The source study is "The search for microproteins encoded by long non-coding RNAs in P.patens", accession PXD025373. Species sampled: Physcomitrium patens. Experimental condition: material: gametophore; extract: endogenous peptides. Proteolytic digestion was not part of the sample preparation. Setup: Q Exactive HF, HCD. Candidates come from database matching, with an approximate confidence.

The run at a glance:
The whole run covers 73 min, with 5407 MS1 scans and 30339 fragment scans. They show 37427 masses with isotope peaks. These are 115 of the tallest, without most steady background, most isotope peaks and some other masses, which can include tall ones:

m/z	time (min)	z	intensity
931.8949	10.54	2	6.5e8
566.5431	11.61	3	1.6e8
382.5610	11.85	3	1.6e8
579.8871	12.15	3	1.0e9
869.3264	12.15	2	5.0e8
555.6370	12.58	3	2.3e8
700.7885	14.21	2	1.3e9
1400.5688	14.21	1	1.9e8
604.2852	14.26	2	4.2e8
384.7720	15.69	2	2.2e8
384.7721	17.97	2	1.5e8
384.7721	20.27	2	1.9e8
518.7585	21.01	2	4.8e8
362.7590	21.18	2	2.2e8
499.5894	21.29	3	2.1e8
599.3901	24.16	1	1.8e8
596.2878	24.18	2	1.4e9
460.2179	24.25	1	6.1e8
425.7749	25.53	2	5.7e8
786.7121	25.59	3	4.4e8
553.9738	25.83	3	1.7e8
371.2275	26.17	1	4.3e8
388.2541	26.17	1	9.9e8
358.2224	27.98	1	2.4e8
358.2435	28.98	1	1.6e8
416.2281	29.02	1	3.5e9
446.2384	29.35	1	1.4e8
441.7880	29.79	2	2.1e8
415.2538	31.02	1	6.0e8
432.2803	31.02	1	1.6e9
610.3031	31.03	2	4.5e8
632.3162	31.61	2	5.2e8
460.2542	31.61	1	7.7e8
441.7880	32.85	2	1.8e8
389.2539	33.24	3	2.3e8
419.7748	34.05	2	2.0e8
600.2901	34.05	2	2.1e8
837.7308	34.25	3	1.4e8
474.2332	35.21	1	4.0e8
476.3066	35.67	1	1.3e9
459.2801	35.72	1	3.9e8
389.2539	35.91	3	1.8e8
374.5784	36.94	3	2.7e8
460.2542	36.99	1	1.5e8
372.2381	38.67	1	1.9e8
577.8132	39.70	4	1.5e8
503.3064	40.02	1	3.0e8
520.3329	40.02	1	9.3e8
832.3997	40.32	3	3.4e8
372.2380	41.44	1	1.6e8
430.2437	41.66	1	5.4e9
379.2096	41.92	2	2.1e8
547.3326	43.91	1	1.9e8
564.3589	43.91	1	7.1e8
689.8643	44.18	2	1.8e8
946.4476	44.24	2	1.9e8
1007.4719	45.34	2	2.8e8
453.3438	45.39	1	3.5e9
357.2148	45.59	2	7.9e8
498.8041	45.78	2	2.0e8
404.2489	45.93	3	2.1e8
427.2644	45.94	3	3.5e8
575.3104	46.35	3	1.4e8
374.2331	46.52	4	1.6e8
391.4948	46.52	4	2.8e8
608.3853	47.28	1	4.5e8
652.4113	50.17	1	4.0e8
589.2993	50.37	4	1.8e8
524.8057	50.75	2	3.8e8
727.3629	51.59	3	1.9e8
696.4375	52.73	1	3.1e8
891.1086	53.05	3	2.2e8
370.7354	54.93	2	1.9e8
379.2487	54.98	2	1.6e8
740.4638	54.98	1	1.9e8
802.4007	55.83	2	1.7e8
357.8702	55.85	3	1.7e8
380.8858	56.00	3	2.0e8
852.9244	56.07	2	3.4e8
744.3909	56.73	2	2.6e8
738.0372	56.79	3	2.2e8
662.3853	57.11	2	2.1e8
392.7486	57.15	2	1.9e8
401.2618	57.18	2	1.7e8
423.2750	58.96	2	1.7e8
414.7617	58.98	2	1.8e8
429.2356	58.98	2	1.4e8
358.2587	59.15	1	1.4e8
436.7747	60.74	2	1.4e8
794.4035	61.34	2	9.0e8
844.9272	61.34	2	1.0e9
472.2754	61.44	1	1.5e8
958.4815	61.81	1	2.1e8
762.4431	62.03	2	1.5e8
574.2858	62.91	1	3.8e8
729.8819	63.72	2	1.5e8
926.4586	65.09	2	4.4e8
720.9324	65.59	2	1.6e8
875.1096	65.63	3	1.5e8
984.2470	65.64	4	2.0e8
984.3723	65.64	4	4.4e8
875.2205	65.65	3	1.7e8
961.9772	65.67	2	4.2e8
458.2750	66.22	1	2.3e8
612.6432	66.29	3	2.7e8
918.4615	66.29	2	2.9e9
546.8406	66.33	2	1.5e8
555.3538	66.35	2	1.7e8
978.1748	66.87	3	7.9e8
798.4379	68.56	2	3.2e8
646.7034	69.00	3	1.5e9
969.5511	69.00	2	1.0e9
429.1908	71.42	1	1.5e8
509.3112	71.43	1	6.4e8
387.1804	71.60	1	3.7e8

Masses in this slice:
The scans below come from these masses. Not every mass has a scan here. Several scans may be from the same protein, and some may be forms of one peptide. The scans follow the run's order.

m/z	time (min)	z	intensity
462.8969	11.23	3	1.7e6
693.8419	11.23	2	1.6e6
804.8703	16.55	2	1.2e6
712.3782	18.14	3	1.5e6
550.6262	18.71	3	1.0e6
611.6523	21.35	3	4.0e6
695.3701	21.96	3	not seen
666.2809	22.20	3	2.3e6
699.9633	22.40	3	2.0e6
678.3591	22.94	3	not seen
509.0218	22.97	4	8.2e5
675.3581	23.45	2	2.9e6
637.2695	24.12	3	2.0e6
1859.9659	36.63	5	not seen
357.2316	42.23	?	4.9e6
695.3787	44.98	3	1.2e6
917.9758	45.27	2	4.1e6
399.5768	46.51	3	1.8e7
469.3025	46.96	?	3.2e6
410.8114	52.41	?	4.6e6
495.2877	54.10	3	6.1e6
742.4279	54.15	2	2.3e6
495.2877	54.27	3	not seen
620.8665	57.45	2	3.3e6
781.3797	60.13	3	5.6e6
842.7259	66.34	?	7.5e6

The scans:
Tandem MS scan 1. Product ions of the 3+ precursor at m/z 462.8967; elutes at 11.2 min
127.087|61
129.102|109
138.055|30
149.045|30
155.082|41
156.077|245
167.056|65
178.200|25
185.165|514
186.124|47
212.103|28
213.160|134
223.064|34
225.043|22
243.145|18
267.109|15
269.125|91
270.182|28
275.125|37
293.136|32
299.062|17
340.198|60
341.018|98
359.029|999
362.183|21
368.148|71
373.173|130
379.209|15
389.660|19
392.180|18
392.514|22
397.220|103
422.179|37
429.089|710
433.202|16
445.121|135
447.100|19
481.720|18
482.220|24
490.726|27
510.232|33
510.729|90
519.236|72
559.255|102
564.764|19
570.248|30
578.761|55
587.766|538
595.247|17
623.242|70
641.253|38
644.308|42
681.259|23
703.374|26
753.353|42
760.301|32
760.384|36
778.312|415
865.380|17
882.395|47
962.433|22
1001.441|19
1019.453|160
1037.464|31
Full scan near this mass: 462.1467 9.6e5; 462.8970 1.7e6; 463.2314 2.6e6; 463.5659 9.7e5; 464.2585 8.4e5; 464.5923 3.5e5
Candidate: VIGPGGKPGSDEHH [firm]
Source protein: Cytochrome c oxidase subunit Vb (LOC112274685, A9SP33)
What each peak is: y1 at 156.077, a2 at 185.165, int GPG at 212.103, b2 at 213.160, int GGK at 243.145, int GPGG at 269.125, b3 at 270.182, y2-H2O at 275.125, y2 at 293.136, int PGGK at 340.198, y11^3 at 373.173, y7^2 at 389.660, y12^3 at 392.180, y12^3+i at 392.514, y3 at 422.179, y9^2 at 482.220, y10^2 at 510.729, y11^2 at 559.255, y12-H2O^2 at 578.761, y12^2 at 587.766, int PGSDEH at 623.242, y13^2 at 644.308, y6 at 681.259, y7-H2O at 760.301, y7 at 778.312

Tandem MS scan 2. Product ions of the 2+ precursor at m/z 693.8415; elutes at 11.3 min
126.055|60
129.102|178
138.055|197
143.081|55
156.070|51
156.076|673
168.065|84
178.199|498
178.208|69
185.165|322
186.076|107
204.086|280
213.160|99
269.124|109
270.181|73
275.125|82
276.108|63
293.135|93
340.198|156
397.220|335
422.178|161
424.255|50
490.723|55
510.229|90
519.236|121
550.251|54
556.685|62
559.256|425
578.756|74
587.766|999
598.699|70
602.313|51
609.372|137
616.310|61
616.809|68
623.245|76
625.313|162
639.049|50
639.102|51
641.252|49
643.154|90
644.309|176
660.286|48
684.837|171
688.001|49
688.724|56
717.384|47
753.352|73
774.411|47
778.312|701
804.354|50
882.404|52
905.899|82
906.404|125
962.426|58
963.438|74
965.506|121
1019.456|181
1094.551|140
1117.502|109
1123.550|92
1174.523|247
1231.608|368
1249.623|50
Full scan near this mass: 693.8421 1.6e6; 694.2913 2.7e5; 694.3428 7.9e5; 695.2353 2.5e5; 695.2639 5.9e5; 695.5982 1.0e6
The same neutral mass as scan 1, at another charge and at about the same time. The peaks in common include scan 1's b3, y1, y2, y3, y7, y11^2, y12^2 and y13^2.
Candidate: VIGPGGKPGSDEHH [firm]
Source protein: Cytochrome c oxidase subunit Vb (LOC112274685, A9SP33)
What each peak is: y1 at 156.076, a2 at 185.165, b2 at 213.160, int GPGG at 269.124, b3 at 270.181, y2-H2O at 275.125, y2 at 293.135, int PGGK at 340.198, y3 at 422.178, b5 at 424.255, y11-H2O^2 at 550.251, y11^2 at 559.256, y12-H2O^2 at 578.756, y12^2 at 587.766, b7 at 609.372, b13^2 at 616.310, b13^2+i at 616.809, int PGSDEH at 623.245, y13^2 at 644.309, p-H2O^2 at 684.837, y7 at 778.312, y8 at 906.404, b11 at 965.506, b12 at 1094.551, y11 at 1117.502, y12 at 1174.523, b13 at 1231.608

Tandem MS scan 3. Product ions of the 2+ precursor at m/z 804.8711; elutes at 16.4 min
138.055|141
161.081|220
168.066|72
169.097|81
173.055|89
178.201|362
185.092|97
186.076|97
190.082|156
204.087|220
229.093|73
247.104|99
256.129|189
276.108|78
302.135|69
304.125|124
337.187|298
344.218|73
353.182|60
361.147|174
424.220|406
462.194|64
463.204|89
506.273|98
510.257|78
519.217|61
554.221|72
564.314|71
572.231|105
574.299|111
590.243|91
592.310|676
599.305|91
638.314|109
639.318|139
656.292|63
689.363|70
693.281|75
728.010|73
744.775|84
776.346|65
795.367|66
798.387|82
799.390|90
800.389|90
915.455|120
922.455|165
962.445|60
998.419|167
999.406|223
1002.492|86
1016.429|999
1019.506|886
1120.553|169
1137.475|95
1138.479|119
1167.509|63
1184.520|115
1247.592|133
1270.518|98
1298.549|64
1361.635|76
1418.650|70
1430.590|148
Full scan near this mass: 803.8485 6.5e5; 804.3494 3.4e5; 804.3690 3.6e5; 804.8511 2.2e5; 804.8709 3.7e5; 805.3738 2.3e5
Candidate: SSQDATPPPEPEEPK [fair]
Source protein: Uncharacterized protein (LOC112288012, A9TJK2), if the peptide is right
What each peak is: y9^2 at 510.257, b6-H2O at 572.231, b6 at 590.243, y5 at 599.305, y8 at 922.455, y9 at 1019.506, y10 at 1120.553
Another precursor seems to contribute: SPAPAPAPPESSGTGGGGN (2+, m/z 804.37): b2 at 185.092, y2 at 190.082, y3 at 247.104, b3 at 256.129, y4 at 304.125, b4 at 353.182, y5 at 361.147, b5 at 424.220, y6 at 462.194, y7 at 519.217, b7 at 592.310, b8 at 689.363, y9 at 693.281, b10 at 915.455, b11 at 1002.492, y12 at 1016.429, y14 at 1184.520, b14 at 1247.592, b16 at 1361.635, b17 at 1418.650

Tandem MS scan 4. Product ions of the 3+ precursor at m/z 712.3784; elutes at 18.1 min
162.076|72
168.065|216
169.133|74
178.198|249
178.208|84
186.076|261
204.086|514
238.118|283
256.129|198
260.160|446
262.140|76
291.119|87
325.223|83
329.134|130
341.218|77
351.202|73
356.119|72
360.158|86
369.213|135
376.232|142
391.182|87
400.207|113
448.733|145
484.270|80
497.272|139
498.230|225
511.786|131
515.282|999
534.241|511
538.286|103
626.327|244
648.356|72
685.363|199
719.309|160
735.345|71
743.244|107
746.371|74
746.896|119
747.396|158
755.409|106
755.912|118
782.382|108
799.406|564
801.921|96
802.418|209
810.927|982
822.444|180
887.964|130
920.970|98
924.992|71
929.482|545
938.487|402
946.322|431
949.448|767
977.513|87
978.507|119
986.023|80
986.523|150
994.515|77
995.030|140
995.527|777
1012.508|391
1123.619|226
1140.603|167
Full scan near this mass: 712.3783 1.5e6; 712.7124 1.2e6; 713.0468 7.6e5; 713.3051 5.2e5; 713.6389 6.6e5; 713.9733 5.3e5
Candidate: AGSQKGGVNPVKPGTNQPGTLQ [good]
Source protein: Uncharacterized protein (LOC112290072, A0A2K1L8U0)
What each peak is: int PGT-H2O at 238.118, int PGT at 256.129, y2 at 260.160, int PVK at 325.223, int PGTL at 369.213, b9^2 at 400.207, b10^2 at 448.733, y5-H2O at 497.272, int PGTNQ at 498.230, y5 at 515.282, b8 at 685.363, b16^2 at 746.896, b16^2+i at 747.396, b9-NH3 at 782.382, b9 at 799.406, b17-H2O^2 at 801.921, b17-NH3^2 at 802.418, b17^2 at 810.927, b19^2 at 887.964, b20-H2O^2 at 929.482, b20^2 at 938.487, b11-H2O at 977.513, b11-NH3 at 978.507, b21-H2O^2 at 986.023, b21-NH3^2 at 986.523, b21^2 at 995.030, b11 at 995.527, y10 at 1012.508, b12 at 1123.619, y11 at 1140.603

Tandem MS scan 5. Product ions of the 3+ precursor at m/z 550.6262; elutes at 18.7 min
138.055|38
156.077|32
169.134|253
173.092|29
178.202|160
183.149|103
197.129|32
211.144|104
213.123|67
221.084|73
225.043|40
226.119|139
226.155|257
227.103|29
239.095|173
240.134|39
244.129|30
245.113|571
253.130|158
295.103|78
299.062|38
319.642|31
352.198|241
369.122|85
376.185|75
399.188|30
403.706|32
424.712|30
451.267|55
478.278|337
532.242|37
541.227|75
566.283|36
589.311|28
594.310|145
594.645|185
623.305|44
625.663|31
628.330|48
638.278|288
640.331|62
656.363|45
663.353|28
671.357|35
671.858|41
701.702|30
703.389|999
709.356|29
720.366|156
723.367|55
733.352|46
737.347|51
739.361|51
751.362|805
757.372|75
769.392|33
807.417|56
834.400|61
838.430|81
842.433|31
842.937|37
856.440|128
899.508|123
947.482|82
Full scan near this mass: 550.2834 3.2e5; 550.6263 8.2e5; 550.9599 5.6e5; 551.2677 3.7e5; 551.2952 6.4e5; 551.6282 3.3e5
Candidate: IPPEEGQPVPQPKPH [firm]
Source protein: Glycosyltransferase (LOC112291519, A0A2K1JHW0)
What each peak is: y1 at 156.077, int PV-CO at 169.134, a2 at 183.149, int PV at 197.129, b2 at 211.144, int QP at 226.119, int PK at 226.155, int PE at 227.103, y2 at 253.130, y6^2 at 352.198, int PQPK at 451.267, y4 at 478.278, int PEEGQ at 541.227, b5 at 566.283, y5-NH3 at 589.311, b6 at 623.305, int PPEEGQ at 638.278, y6 at 703.389, y13^2 at 720.366, a7 at 723.367, b7-H2O at 733.352, b7 at 751.362, y8 at 899.508, b9 at 947.482

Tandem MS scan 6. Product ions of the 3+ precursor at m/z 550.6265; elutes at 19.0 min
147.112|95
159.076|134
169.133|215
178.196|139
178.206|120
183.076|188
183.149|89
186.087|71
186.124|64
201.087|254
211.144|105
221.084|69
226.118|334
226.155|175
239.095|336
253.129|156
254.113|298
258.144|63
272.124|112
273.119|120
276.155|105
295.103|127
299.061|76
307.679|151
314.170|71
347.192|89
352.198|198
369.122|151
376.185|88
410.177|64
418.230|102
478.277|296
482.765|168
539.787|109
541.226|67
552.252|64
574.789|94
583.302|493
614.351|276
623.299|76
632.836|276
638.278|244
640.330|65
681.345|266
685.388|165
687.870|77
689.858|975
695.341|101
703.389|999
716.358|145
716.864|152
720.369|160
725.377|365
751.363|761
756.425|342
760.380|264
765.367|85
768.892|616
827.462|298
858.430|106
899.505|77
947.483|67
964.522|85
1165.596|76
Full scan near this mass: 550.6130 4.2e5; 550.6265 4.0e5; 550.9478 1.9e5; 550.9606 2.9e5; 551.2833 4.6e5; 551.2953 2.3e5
The same precursor as scan 5 and at about the same time. Recurring here: scan 5's b7, b9, y2, y4, y6, y6^2, y8 and y13^2.
Candidate: IPPEEGQPVPQPKPH [firm]
Source protein: Glycosyltransferase (LOC112291519, A0A2K1JHW0)
What each peak is: a2 at 183.149, b2 at 211.144, y2 at 253.129, y6^2 at 352.198, y4 at 478.277, int PEEGQ at 541.226, b6 at 623.299, int PPEEGQ at 638.278, y6 at 703.389, y13^2 at 720.369, b7 at 751.363, y14-NH3^2 at 760.380, y14^2 at 768.892, y8 at 899.505, b9 at 947.483

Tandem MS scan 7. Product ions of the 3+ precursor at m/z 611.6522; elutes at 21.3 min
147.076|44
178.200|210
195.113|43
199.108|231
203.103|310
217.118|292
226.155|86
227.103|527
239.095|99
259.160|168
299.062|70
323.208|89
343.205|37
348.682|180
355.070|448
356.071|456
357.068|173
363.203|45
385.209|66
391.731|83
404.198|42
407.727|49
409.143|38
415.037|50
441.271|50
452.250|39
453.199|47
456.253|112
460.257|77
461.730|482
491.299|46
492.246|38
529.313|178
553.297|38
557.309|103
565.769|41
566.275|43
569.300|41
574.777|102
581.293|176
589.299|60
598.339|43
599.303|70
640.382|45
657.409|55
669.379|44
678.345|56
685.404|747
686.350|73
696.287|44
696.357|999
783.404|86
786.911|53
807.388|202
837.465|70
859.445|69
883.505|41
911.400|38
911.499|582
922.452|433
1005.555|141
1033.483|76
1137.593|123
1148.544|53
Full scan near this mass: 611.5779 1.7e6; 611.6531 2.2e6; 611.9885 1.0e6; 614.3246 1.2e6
Candidate: KPPPPPAPEPEPPKEEP [firm]
Source protein: HMA domain-containing protein (LOC112289907, A0A2K1JS71)
What each peak is: int PP at 195.113, b2 at 226.155, y2-H2O at 227.103, b5^2 at 259.160, b3 at 323.208, b7^2 at 343.205, y6^2 at 348.682, int PPPA at 363.203, b8^2 at 391.731, y7-H2O^2 at 404.198, int EPPK at 452.250, int PEPE at 453.199, b9^2 at 456.253, int PPPPA at 460.257, y8^2 at 461.730, int PPAPE at 492.246, int PPPPPA at 557.309, y10-H2O^2 at 565.769, y10-H2O^2+i at 566.275, b11^2 at 569.300, y10^2 at 574.777, y5-H2O at 581.293, int PPPAPE at 589.299, y5 at 599.303, a7 at 657.409, y6-H2O at 678.345, b7 at 685.404, y6 at 696.357, y7-H2O at 807.388, b16^2 at 859.445, a9 at 883.505, b9 at 911.499, y8 at 922.452, y9-H2O at 1033.483, b11 at 1137.593, y10 at 1148.544

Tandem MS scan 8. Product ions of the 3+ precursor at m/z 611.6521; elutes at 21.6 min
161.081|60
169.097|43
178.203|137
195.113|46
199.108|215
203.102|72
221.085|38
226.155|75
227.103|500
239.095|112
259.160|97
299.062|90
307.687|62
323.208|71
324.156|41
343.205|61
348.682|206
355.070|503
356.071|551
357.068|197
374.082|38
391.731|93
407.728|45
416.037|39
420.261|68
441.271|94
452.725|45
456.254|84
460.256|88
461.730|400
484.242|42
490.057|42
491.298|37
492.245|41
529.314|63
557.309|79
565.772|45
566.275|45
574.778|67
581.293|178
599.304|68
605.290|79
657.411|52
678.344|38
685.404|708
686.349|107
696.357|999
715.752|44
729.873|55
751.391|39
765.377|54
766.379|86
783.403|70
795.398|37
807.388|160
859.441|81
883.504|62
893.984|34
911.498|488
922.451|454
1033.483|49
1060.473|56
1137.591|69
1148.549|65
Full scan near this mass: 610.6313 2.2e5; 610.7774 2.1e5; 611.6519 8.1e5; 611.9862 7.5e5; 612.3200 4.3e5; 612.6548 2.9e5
The same precursor as scan 7 and at about the same time. Recurring here: scan 7's b16^2, y5, y6, y6^2, y8, y8^2, y10 and y10^2.
Candidate: KPPPPPAPEPEPPKEEP [firm]
Source protein: HMA domain-containing protein (LOC112289907, A0A2K1JS71)
What each peak is: int PA at 169.097, int PP at 195.113, b2 at 226.155, y2-H2O at 227.103, b5^2 at 259.160, b6^2 at 307.687, b3 at 323.208, int PEP at 324.156, b7^2 at 343.205, y6^2 at 348.682, b8^2 at 391.731, b4 at 420.261, y8-H2O^2 at 452.725, b9^2 at 456.254, int PPPPA at 460.256, y8^2 at 461.730, y4-H2O at 484.242, int PPAPE at 492.245, int PPPPPA at 557.309, y10-H2O^2 at 565.772, y10-H2O^2+i at 566.275, y10^2 at 574.778, y5-H2O at 581.293, y5 at 599.304, a7 at 657.411, y6-H2O at 678.344, b7 at 685.404, y6 at 696.357, y15-H2O^2 at 795.398, y7-H2O at 807.388, b16^2 at 859.441, a9 at 883.504, b9 at 911.498, y8 at 922.451, y9-H2O at 1033.483, b11 at 1137.591, y10 at 1148.549

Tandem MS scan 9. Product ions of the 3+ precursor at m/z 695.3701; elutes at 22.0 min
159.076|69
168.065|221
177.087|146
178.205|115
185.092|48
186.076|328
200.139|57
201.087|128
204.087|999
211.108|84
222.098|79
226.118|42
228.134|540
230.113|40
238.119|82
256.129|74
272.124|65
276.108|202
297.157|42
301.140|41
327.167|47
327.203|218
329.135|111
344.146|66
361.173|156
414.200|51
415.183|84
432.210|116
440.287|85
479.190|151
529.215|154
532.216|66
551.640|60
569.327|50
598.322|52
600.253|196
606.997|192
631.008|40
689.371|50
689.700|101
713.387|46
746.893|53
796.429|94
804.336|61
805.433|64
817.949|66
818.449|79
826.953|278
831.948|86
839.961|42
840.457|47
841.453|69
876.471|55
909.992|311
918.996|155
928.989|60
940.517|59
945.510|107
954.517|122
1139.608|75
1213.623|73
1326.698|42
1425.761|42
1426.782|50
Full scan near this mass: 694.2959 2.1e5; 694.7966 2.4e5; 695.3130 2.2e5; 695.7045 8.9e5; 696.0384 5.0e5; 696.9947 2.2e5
Candidate: VQVLEQQKGEKAGVSAPSAAS [good]
Source protein: Cytochrome c oxidase assembly factor 3 mitochondrial coiled-coil domain-containing protein (PHYPA_012622, A0A2K1K2Z9)
What each peak is: y2-H2O at 159.076, y2 at 177.087, a2 at 200.139, b2-NH3 at 211.108, b2 at 228.134, y3-H2O at 230.113, int SAP-H2O at 238.119, int SAP at 256.129, int APSA at 327.167, b3 at 327.203, y5-H2O at 414.200, y5 at 432.210, b4 at 440.287, b5 at 569.327, p-H2O^3 at 689.371, p-NH3^3 at 689.700, b16-H2O^2 at 817.949, b16-H2O^2+i at 818.449, b16^2 at 826.953, b18-H2O^2 at 909.992, b18^2 at 918.996, y19^2 at 928.989, y11 at 945.510, b19^2 at 954.517, b10 at 1139.608

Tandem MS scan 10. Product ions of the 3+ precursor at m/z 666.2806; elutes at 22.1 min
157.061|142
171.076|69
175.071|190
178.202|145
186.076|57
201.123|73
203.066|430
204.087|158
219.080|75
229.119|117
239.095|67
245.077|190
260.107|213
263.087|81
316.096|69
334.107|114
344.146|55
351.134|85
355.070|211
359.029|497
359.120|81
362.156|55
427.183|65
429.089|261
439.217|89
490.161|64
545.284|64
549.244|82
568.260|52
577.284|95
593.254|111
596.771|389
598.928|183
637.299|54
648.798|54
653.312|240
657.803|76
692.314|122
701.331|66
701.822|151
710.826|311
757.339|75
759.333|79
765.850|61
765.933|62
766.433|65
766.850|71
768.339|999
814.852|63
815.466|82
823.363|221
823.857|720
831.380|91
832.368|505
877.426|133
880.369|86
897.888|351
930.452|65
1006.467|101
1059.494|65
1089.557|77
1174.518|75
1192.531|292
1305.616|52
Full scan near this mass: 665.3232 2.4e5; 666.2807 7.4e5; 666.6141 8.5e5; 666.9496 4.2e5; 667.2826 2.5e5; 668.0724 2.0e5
Candidate: SDMQDDIGEEGKDSKVED [firm]
Source protein: 14-3-3 domain-containing protein (LOC112280196, A9SZ47)
What each peak is: a2 at 175.071, int DI-CO at 201.123, b2 at 203.066, int DI at 229.119, y2-H2O at 245.077, int MQ at 260.107, y2 at 263.087, b3-H2O at 316.096, b3 at 334.107, y3-H2O at 344.146, int QDD at 359.120, y3 at 362.156, y8^2 at 439.217, int DMQD at 490.161, y10^2 at 568.260, y5 at 577.284, y11^2 at 596.771, y16^3 at 598.928, y12^2 at 653.312, y6 at 692.314, y13-H2O^2 at 701.822, y13^2 at 710.826, y14-H2O^2 at 759.333, y14^2 at 768.339, y15-H2O^2 at 823.363, y15-NH3^2 at 823.857, y15^2 at 832.368, y8 at 877.426, y16^2 at 897.888, y9 at 1006.467, y11-H2O at 1174.518, y11 at 1192.531, y12 at 1305.616

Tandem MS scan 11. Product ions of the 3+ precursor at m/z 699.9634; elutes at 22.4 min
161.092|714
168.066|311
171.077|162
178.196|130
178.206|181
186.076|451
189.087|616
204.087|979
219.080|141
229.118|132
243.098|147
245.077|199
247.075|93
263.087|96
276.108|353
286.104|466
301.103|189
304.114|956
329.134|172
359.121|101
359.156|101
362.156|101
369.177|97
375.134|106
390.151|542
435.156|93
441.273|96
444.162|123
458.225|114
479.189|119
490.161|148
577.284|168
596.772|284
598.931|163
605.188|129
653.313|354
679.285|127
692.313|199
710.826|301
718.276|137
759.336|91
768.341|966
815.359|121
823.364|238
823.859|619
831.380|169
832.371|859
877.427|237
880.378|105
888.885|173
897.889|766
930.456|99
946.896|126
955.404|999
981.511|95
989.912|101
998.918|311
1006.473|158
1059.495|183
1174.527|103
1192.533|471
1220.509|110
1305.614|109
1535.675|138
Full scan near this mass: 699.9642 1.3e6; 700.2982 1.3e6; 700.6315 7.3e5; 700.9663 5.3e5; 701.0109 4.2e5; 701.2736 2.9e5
Compared with scan 10, the neutral mass is about 101.05 Da heavier. Shared peaks include that scan's y11^2, y12, y12^2, y13^2, y14^2, y15^2, y16^2 and y16^3. Moved by the same mass: that scan's b2 to 304.114 (b3 here), b3 to 435.156 (b4 here).
Candidate: TSDMQDDIGEEGKDSKVED [firm]
Source protein: 14-3-3 domain-containing protein (LOC112280196, A9SZ47)
What each peak is: a2 at 161.092, b2-H2O at 171.077, b2 at 189.087, int DM-CO at 219.080, int DI at 229.118, y2-H2O at 245.077, int DM at 247.075, y2 at 263.087, b3-H2O at 286.104, b3 at 304.114, int QDD at 359.121, y3 at 362.156, int DMQ at 375.134, b4 at 435.156, int DMQD at 490.161, y5 at 577.284, y11^2 at 596.772, y16^3 at 598.931, y12^2 at 653.313, y6 at 692.313, y13^2 at 710.826, y14-H2O^2 at 759.336, y14^2 at 768.341, y15-H2O^2 at 823.364, y15-NH3^2 at 823.859, y15^2 at 832.371, y8 at 877.427, y16-H2O^2 at 888.885, y16^2 at 897.889, y17-NH3^2 at 946.896, y17^2 at 955.404, y18-H2O^2 at 989.912, y18^2 at 998.918, y9 at 1006.473, y11-H2O at 1174.527, y11 at 1192.533, y12 at 1305.614, y14 at 1535.675

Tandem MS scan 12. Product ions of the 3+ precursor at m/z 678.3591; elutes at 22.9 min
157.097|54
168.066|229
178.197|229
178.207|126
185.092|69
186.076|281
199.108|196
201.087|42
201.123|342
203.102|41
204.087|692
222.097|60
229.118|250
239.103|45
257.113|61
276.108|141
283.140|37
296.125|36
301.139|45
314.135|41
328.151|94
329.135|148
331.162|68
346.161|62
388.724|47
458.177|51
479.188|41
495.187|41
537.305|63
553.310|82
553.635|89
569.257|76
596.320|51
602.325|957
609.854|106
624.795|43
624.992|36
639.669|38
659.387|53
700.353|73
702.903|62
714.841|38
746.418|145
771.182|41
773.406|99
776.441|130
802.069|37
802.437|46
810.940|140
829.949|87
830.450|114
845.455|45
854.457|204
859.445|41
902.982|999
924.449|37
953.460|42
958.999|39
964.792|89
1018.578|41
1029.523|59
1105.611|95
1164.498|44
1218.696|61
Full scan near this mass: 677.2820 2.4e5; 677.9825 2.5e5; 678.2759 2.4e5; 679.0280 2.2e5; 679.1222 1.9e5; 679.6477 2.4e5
Candidate: VEPSESSVLSGGKPGPHKIQ [firm]
Source protein: Cysteine synthase (LOC112295490, A0A2K1IZX4)
What each peak is: a2 at 201.123, b2 at 229.118, int EPS-H2O at 296.125, int EPS at 314.135, y7^2 at 388.724, y11^2 at 553.310, y18^3 at 602.325, y12^2 at 609.854, y13^2 at 659.387, y14^2 at 702.903, y15^2 at 746.418, y7 at 776.441, y16^2 at 810.940, y17-H2O^2 at 845.455, y17^2 at 854.457, y18^2 at 902.982, y19-NH3^2 at 958.999, y10 at 1018.578, y11 at 1105.611, y12 at 1218.696

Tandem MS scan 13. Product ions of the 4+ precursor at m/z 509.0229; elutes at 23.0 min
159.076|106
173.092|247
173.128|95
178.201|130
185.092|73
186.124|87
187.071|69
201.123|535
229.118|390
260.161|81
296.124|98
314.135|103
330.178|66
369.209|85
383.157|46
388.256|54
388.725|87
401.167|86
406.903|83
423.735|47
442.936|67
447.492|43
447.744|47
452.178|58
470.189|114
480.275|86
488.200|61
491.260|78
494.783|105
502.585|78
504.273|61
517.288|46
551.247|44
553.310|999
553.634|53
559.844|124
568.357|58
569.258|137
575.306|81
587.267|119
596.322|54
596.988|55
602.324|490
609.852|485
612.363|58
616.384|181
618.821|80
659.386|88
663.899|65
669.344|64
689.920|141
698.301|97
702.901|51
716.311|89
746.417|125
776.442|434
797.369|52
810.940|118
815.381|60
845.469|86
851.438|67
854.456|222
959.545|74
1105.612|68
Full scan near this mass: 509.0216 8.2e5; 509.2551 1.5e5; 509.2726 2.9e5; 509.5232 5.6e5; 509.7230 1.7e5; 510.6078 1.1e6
The same neutral mass as scan 12, at another charge and at about the same time. Recurring here: scan 12's y11^2, y12^2, y13^2, y14^2, y15^2, y16^2, y17^2 and y18^3.
Candidate: VEPSESSVLSGGKPGPHKIQ [firm]
Source protein: Cysteine synthase (LOC112295490, A0A2K1IZX4)
What each peak is: int PS at 185.092, int GK at 186.124, a2 at 201.123, b2 at 229.118, y2 at 260.161, int EPS-H2O at 296.124, int EPS at 314.135, int SGGK at 330.178, y11^3 at 369.209, y3 at 388.256, y7^2 at 388.725, int PSES at 401.167, y12^3 at 406.903, int PSESS at 488.200, int PGPHK at 517.288, y11^2 at 553.310, int PSESSV at 587.267, y18^3 at 602.324, y12^2 at 609.852, y13^2 at 659.386, b7-H2O at 698.301, y14^2 at 702.901, b7 at 716.311, y15^2 at 746.417, y7 at 776.442, b8-H2O at 797.369, y16^2 at 810.940, b8 at 815.381, y17^2 at 854.456, y11 at 1105.612

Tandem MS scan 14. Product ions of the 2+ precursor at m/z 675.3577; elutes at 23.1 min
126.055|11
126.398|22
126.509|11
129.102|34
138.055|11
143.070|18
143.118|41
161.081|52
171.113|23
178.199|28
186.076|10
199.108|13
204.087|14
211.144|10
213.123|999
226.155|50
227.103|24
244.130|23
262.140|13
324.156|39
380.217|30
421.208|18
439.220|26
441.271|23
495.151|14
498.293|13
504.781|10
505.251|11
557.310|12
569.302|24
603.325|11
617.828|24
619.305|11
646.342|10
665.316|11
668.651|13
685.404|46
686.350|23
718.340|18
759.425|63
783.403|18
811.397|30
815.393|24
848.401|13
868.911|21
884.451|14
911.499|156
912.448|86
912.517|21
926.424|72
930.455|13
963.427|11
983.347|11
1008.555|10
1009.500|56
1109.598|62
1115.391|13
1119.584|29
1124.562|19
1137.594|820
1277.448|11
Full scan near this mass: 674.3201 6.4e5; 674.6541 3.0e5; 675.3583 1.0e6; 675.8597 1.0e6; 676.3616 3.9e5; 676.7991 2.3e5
Against scan 8, the neutral mass is about 483.23 Da lighter. The peaks in common include scan 8's b2, b7, b9 and b11. Moved by the same mass, divided by the ion's charge: that scan's b16^2 to 617.828 (b12^2 here), y6 to 213.123 (y2 here), y8 to 439.220 (y4 here), y10 to 665.316 (y6 here).
Candidate: KPPPPPAPEPEPP [firm]
Source protein: HMA domain-containing protein (LOC112289907, A0A2K1JS71)
What each peak is: int PE-CO at 199.108, y2 at 213.123, b2 at 226.155, int PE at 227.103, y3-H2O at 324.156, y4-H2O at 421.208, y4 at 439.220, b10^2 at 504.781, int PPPPPA at 557.310, b11^2 at 569.302, b12^2 at 617.828, y6 at 665.316, b7 at 685.404, y7-H2O at 718.340, y8-H2O at 815.393, b9 at 911.499, y9-H2O at 912.448, y9 at 930.455, b10 at 1008.555, y10-H2O at 1009.500, a11 at 1109.598, b11-H2O at 1119.584, y11 at 1124.562, b11 at 1137.594

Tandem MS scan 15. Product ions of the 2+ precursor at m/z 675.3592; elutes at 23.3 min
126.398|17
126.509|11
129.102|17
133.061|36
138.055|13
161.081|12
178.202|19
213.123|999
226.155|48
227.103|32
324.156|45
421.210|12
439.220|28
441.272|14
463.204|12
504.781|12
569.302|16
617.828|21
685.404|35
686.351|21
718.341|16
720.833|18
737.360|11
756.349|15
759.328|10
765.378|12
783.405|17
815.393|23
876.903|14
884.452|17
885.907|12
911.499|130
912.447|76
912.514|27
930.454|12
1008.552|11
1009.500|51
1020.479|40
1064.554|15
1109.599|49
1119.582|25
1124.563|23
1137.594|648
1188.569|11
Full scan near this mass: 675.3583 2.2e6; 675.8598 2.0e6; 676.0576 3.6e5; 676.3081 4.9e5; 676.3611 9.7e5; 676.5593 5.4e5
The same precursor as scan 14 and at about the same time. Recurring here: scan 14's b10^2, b11, b11^2, b12^2, y2, y4, y9 and y11.
Candidate: KPPPPPAPEPEPP [firm]
Source protein: HMA domain-containing protein (LOC112289907, A0A2K1JS71)
What each peak is: y2 at 213.123, b2 at 226.155, int PE at 227.103, y3-H2O at 324.156, y4-H2O at 421.210, y4 at 439.220, b10^2 at 504.781, b11^2 at 569.302, b12^2 at 617.828, b7 at 685.404, y7-H2O at 718.341, y8-H2O at 815.393, b9 at 911.499, y9-H2O at 912.447, y9 at 930.454, b10 at 1008.552, y10-H2O at 1009.500, a11 at 1109.599, b11-H2O at 1119.582, y11 at 1124.563, b11 at 1137.594

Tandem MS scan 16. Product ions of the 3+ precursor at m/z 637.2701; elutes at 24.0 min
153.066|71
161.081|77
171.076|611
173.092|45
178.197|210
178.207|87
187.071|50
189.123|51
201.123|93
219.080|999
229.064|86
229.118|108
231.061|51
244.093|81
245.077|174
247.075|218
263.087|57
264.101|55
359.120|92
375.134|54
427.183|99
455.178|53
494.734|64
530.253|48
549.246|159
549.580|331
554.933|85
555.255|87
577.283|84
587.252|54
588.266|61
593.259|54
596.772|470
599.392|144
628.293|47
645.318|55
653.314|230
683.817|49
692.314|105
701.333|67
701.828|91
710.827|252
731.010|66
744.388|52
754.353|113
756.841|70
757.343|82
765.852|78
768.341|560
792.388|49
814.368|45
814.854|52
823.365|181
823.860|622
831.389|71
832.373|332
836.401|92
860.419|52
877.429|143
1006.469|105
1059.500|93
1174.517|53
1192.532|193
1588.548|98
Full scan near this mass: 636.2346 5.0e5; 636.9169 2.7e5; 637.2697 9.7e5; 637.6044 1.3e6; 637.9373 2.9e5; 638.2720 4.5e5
Against scan 10, this peptide measures about 87.03 Da lighter. Recurring here: scan 10's y8, y9, y11, y11^2, y12^2, y13^2, y14^2 and y15^2. Moved by the same mass: scan 10's b3 to 247.075 (b2 here).
Candidate: DMQDDIGEEGKDSKVED [firm]
Source protein: 14-3-3 domain-containing protein (LOC112280196, A9SZ47)
What each peak is: int GE at 187.071, int DI-CO at 201.123, a2 at 219.080, b2-H2O at 229.064, int DI at 229.118, int DD at 231.061, int QD at 244.093, y2-H2O at 245.077, b2 at 247.075, y2 at 263.087, int QDD at 359.120, b3 at 375.134, y9-H2O^2 at 494.734, y5 at 577.283, y11-NH3^2 at 588.266, y11^2 at 596.772, y12^2 at 653.314, y6 at 692.314, y13-H2O^2 at 701.828, y13^2 at 710.827, y14^2 at 768.341, y15-H2O^2 at 823.365, y15-NH3^2 at 823.860, y15^2 at 832.373, y8 at 877.429, y9 at 1006.469, y11-H2O at 1174.517, y11 at 1192.532

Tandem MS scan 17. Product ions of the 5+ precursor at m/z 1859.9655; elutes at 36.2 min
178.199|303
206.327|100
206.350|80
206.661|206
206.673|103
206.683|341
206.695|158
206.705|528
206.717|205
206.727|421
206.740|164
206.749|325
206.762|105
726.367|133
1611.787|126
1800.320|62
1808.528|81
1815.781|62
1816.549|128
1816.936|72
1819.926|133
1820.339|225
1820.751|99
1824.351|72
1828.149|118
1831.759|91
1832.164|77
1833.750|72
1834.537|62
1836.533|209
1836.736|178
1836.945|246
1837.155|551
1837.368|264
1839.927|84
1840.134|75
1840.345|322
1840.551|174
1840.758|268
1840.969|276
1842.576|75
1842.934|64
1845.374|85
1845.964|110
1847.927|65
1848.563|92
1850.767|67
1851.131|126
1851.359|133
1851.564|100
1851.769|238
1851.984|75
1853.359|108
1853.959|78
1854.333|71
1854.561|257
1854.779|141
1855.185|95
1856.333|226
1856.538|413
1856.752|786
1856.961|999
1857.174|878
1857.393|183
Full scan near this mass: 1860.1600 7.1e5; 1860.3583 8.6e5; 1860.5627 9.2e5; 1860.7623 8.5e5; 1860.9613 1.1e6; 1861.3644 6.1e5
Candidate: unknown

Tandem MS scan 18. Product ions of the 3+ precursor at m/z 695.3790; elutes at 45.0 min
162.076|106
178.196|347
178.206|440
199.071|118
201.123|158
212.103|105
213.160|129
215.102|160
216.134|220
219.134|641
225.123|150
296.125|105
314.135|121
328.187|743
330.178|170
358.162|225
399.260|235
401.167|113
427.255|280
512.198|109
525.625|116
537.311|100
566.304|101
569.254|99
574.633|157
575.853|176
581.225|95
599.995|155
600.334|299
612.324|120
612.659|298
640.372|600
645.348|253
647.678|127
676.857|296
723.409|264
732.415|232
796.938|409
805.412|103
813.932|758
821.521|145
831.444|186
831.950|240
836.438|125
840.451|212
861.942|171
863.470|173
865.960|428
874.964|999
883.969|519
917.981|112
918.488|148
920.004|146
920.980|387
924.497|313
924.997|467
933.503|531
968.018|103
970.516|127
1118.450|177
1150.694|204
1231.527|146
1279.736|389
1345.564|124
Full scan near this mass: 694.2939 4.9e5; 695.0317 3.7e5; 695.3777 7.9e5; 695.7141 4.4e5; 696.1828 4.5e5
Candidate: SKNPNVKIIGVEPSESSVLS [good]
Source protein: Cysteine synthase (LOC112295490, A0A2K1IZX4)
What each peak is: y2-H2O at 201.123, int NP at 212.103, int VL at 213.160, b2 at 216.134, y2 at 219.134, int EPS-H2O at 296.125, int EPS at 314.135, b3 at 330.178, int PSES at 401.167, b11^2 at 575.853, b12^2 at 640.372, b14-H2O^2 at 723.409, b14^2 at 732.415, b15^2 at 796.938, b16-H2O^2 at 831.444, b16-H2O^2+i at 831.950, b16^2 at 840.451, b17-H2O^2 at 874.964, b17^2 at 883.969, b18-H2O^2 at 924.497, b18-NH3^2 at 924.997, b18^2 at 933.503, b11 at 1150.694, b12 at 1279.736

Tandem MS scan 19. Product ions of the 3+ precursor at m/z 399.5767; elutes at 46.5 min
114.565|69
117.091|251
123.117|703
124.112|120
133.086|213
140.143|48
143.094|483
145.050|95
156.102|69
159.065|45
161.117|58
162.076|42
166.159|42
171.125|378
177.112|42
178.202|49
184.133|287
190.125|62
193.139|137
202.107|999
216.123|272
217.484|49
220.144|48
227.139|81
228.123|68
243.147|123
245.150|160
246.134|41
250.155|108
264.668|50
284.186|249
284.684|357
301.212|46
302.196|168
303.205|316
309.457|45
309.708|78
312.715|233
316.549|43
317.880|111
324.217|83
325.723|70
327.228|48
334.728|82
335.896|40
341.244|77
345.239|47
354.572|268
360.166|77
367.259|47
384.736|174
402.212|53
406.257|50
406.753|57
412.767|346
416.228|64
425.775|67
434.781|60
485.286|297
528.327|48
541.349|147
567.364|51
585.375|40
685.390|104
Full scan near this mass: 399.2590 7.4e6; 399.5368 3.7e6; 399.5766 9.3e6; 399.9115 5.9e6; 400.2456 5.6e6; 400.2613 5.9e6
Candidate: unknown

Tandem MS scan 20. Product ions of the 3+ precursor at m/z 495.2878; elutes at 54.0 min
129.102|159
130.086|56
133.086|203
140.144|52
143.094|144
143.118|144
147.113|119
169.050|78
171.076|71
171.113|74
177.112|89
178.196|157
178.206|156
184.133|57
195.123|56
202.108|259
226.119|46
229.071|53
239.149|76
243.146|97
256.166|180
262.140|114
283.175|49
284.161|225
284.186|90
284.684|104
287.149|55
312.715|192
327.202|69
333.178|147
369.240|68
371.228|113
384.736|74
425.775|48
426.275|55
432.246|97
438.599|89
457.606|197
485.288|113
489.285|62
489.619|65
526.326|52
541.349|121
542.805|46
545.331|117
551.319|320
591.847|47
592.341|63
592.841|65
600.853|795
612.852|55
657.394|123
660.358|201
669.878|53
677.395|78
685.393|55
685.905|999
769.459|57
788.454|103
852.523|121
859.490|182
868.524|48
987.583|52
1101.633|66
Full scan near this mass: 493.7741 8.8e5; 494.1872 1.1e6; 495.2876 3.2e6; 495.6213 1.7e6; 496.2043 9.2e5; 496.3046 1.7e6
Candidate: [Acetyl]-AGLVNKAKDLVADK [firm]
Source protein: Water stress and hypersensitive response domain-containing protein (LOC112275065, A9TUE2)
What each peak is: y1-H2O at 129.102, y1-NH3 at 130.086, int GL-CO at 143.118, y1 at 147.113, b2 at 171.076, int GL at 171.113, int NK at 243.146, a3 at 256.166, y2 at 262.140, b3 at 284.161, int LVN at 327.202, y3 at 333.178, y4 at 432.246, y12^3 at 438.599, y13^3 at 457.606, y9-H2O^2 at 485.288, p-H2O^3 at 489.285, p-H2O^3+i at 489.619, y10-NH3^2 at 542.805, y5 at 545.331, y10^2 at 551.319, y11-H2O^2 at 591.847, y11-NH3^2 at 592.341, y11-NH3^2+i at 592.841, y11^2 at 600.853, y12^2 at 657.394, y6 at 660.358, y13-NH3^2 at 677.395, y13^2 at 685.905, y7 at 788.454, y8 at 859.490, y9 at 987.583, y10 at 1101.633

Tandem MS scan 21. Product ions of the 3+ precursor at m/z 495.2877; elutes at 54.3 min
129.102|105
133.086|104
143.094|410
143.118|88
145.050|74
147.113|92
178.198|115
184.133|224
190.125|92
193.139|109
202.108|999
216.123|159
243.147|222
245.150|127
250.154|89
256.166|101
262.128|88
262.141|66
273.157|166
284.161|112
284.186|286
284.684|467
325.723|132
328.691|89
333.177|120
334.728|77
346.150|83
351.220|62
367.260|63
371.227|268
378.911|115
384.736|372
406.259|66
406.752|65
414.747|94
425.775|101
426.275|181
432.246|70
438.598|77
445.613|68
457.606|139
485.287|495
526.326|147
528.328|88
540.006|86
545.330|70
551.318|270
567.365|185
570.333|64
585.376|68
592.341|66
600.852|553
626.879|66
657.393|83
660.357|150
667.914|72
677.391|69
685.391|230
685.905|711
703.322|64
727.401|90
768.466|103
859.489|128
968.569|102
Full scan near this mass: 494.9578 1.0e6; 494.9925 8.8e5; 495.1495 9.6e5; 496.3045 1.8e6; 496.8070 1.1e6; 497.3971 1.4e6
Same precursor as scan 20 and at about the same time. The peaks in common include scan 20's y6, y8, y10^2, y11^2, y12^2, y12^3, y13^2 and y13^3.
Candidate: [Acetyl]-AGLVNKAKDLVADK [firm]
Source protein: Water stress and hypersensitive response domain-containing protein (LOC112275065, A9TUE2)
What each peak is: y1-H2O at 129.102, y1 at 147.113, a3 at 256.166, y2 at 262.141, b3 at 284.161, y3 at 333.177, y4 at 432.246, y12^3 at 438.598, y13^3 at 457.606, y9-H2O^2 at 485.287, y5 at 545.330, y10^2 at 551.318, y11-NH3^2 at 592.341, y11^2 at 600.852, y12^2 at 657.393, y6 at 660.357, y13-NH3^2 at 677.391, y13^2 at 685.905, y8 at 859.489

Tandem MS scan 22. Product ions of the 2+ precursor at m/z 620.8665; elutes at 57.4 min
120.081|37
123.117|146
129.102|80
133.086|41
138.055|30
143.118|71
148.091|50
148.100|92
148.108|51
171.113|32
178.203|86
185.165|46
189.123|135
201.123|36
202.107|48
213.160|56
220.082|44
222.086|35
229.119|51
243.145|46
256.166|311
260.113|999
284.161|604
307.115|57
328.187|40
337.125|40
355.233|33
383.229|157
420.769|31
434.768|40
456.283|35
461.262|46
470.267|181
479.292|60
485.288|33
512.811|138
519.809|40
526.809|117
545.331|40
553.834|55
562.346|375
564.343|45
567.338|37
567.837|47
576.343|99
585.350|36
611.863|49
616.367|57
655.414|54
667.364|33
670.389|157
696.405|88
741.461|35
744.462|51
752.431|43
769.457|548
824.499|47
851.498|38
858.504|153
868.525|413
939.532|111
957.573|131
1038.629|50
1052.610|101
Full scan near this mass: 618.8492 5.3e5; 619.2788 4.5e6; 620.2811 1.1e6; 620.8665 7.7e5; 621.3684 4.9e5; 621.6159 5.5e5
Relative to scan 21, this peptide measures about 243.12 Da lighter. The peaks in common include that scan's b3. Shifted by that mass, divided by the ion's charge: that scan's y4 to 189.123 (y2 here), y8 to 616.367 (y6 here), y11^2 to 479.292 (y9^2 here), y13^2 to 564.343 (y11^2 here).
Candidate: [Acetyl]-AGLVNKAKDLVA [firm]
Source protein: Water stress and hypersensitive response domain-containing protein (LOC112275065, A9TUE2)
What each peak is: y2-H2O at 171.113, y2 at 189.123, a3 at 256.166, b3 at 284.161, int DLV at 328.187, a4 at 355.233, b4 at 383.229, int KDLV at 456.283, b9-H2O^2 at 461.262, b9^2 at 470.267, y9^2 at 479.292, b10^2 at 526.809, y5 at 545.331, y11^2 at 564.343, b11-H2O^2 at 567.338, b11-H2O^2+i at 567.837, b11^2 at 576.343, p-H2O^2 at 611.863, y6 at 616.367, b7 at 696.405, y7 at 744.462, b8 at 824.499, y8 at 858.504, b9 at 939.532, y9 at 957.573, b10 at 1052.610

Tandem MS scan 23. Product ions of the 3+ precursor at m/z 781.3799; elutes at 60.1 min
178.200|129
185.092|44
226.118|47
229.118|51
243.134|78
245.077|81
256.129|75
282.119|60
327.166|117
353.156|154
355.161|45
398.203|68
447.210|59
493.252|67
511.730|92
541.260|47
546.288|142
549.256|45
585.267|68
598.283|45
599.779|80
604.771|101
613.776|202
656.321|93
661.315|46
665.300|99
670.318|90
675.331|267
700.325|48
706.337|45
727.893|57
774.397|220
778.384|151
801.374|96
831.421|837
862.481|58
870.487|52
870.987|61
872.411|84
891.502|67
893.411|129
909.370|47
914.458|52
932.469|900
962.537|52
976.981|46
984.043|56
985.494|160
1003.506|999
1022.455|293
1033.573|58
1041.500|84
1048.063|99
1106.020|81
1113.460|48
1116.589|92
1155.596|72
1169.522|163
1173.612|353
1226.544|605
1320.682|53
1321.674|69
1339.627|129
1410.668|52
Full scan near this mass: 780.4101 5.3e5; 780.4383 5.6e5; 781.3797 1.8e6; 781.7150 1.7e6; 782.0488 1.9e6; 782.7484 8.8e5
Candidate: GSHAPSGALDEFGIATGVEREEL [firm]
Source protein: Cytochrome c oxidase subunit Vb (LOC112274685, A9SP33)
What each peak is: int PS at 185.092, int LD at 229.118, y2-H2O at 243.134, int DE at 245.077, int APS at 256.129, b3 at 282.119, b4 at 353.156, b10^2 at 447.210, y9-H2O^2 at 493.252, b11^2 at 511.730, int PSGALD at 541.260, y4 at 546.288, b12^2 at 585.267, b13-H2O^2 at 604.771, b13^2 at 613.776, b14-H2O^2 at 661.315, b8 at 665.300, b14^2 at 670.318, y5 at 675.331, y6 at 774.397, b9 at 778.384, y7 at 831.421, b10 at 893.411, y8-H2O at 914.458, y8 at 932.469, b20^2 at 976.981, y9-H2O at 985.494, y9 at 1003.506, b11 at 1022.455, b21^2 at 1041.500, b22^2 at 1106.020, y10 at 1116.589, y11-H2O at 1155.596, b12 at 1169.522, y11 at 1173.612, b13 at 1226.544, y12 at 1320.682, b14 at 1339.627, b15 at 1410.668

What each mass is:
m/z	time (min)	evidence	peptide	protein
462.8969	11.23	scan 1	VIGPGGKPGSDEHH	Cytochrome c oxidase subunit Vb (A9SP33)
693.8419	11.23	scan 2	VIGPGGKPGSDEHH	Cytochrome c oxidase subunit Vb (A9SP33)
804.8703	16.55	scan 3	SSQDATPPPEPEEPK (uncertain)	Uncharacterized protein (A9TJK2), if the peptide is right
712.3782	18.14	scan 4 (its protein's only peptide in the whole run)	AGSQKGGVNPVKPGTNQPGTLQ	Uncharacterized protein (A0A2K1L8U0) (rests on one peptide)
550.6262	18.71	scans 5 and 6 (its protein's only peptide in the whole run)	IPPEEGQPVPQPKPH	Glycosyltransferase (A0A2K1JHW0) (rests on one peptide)
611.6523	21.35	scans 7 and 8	KPPPPPAPEPEPPKEEP	HMA domain-containing protein (A0A2K1JS71)
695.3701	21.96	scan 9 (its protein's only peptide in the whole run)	VQVLEQQKGEKAGVSAPSAAS	Cytochrome c oxidase assembly factor 3 mitochondrial coiled-coil domain-containing protein (A0A2K1K2Z9) (rests on one peptide)
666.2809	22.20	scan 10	SDMQDDIGEEGKDSKVED	14-3-3 domain-containing protein (A9SZ47)
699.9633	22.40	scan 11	TSDMQDDIGEEGKDSKVED	14-3-3 domain-containing protein (A9SZ47)
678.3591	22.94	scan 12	VEPSESSVLSGGKPGPHKIQ	Cysteine synthase (A0A2K1IZX4)
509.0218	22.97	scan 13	VEPSESSVLSGGKPGPHKIQ	Cysteine synthase (A0A2K1IZX4)
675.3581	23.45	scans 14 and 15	KPPPPPAPEPEPP	HMA domain-containing protein (A0A2K1JS71)
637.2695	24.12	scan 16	DMQDDIGEEGKDSKVED	14-3-3 domain-containing protein (A9SZ47)
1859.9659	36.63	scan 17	unknown	-
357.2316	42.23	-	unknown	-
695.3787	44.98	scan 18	SKNPNVKIIGVEPSESSVLS	Cysteine synthase (A0A2K1IZX4)
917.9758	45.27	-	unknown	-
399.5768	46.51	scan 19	unknown	-
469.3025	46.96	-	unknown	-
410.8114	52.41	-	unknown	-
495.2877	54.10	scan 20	[Acetyl]-AGLVNKAKDLVADK	Water stress and hypersensitive response domain-containing protein (A9TUE2)
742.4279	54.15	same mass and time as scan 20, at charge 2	[Acetyl]-AGLVNKAKDLVADK	Water stress and hypersensitive response domain-containing protein (A9TUE2)
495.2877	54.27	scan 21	[Acetyl]-AGLVNKAKDLVADK	Water stress and hypersensitive response domain-containing protein (A9TUE2)
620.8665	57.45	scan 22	[Acetyl]-AGLVNKAKDLVA	Water stress and hypersensitive response domain-containing protein (A9TUE2)
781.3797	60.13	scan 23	GSHAPSGALDEFGIATGVEREEL	Cytochrome c oxidase subunit Vb (A9SP33)
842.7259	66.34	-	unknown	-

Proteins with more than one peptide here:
- Scans 1, 2 and 23: 2 peptides of Cytochrome c oxidase subunit Vb (LOC112274685, A9SP33). These scans cover residues 48-70 and 144-157 of its 157 residues.
- Scans 7, 8, 14 and 15: 2 peptides of HMA domain-containing protein (LOC112289907, A0A2K1JS71). These scans cover residues 69-85 of its 238 residues.
- Scans 10, 11 and 16: 3 peptides of 14-3-3 domain-containing protein (LOC112280196, A9SZ47). These scans cover residues 235-253 of its 257 residues.
- Scans 12, 13 and 18: 2 peptides of Cysteine synthase (LOC112295490, A0A2K1IZX4). These scans cover residues 268-297 of its 395 residues.
- Scans 20, 21 and 22: 2 peptides of Water stress and hypersensitive response domain-containing protein (LOC112275065, A9TUE2). These scans cover residues 2-15 of its 151 residues.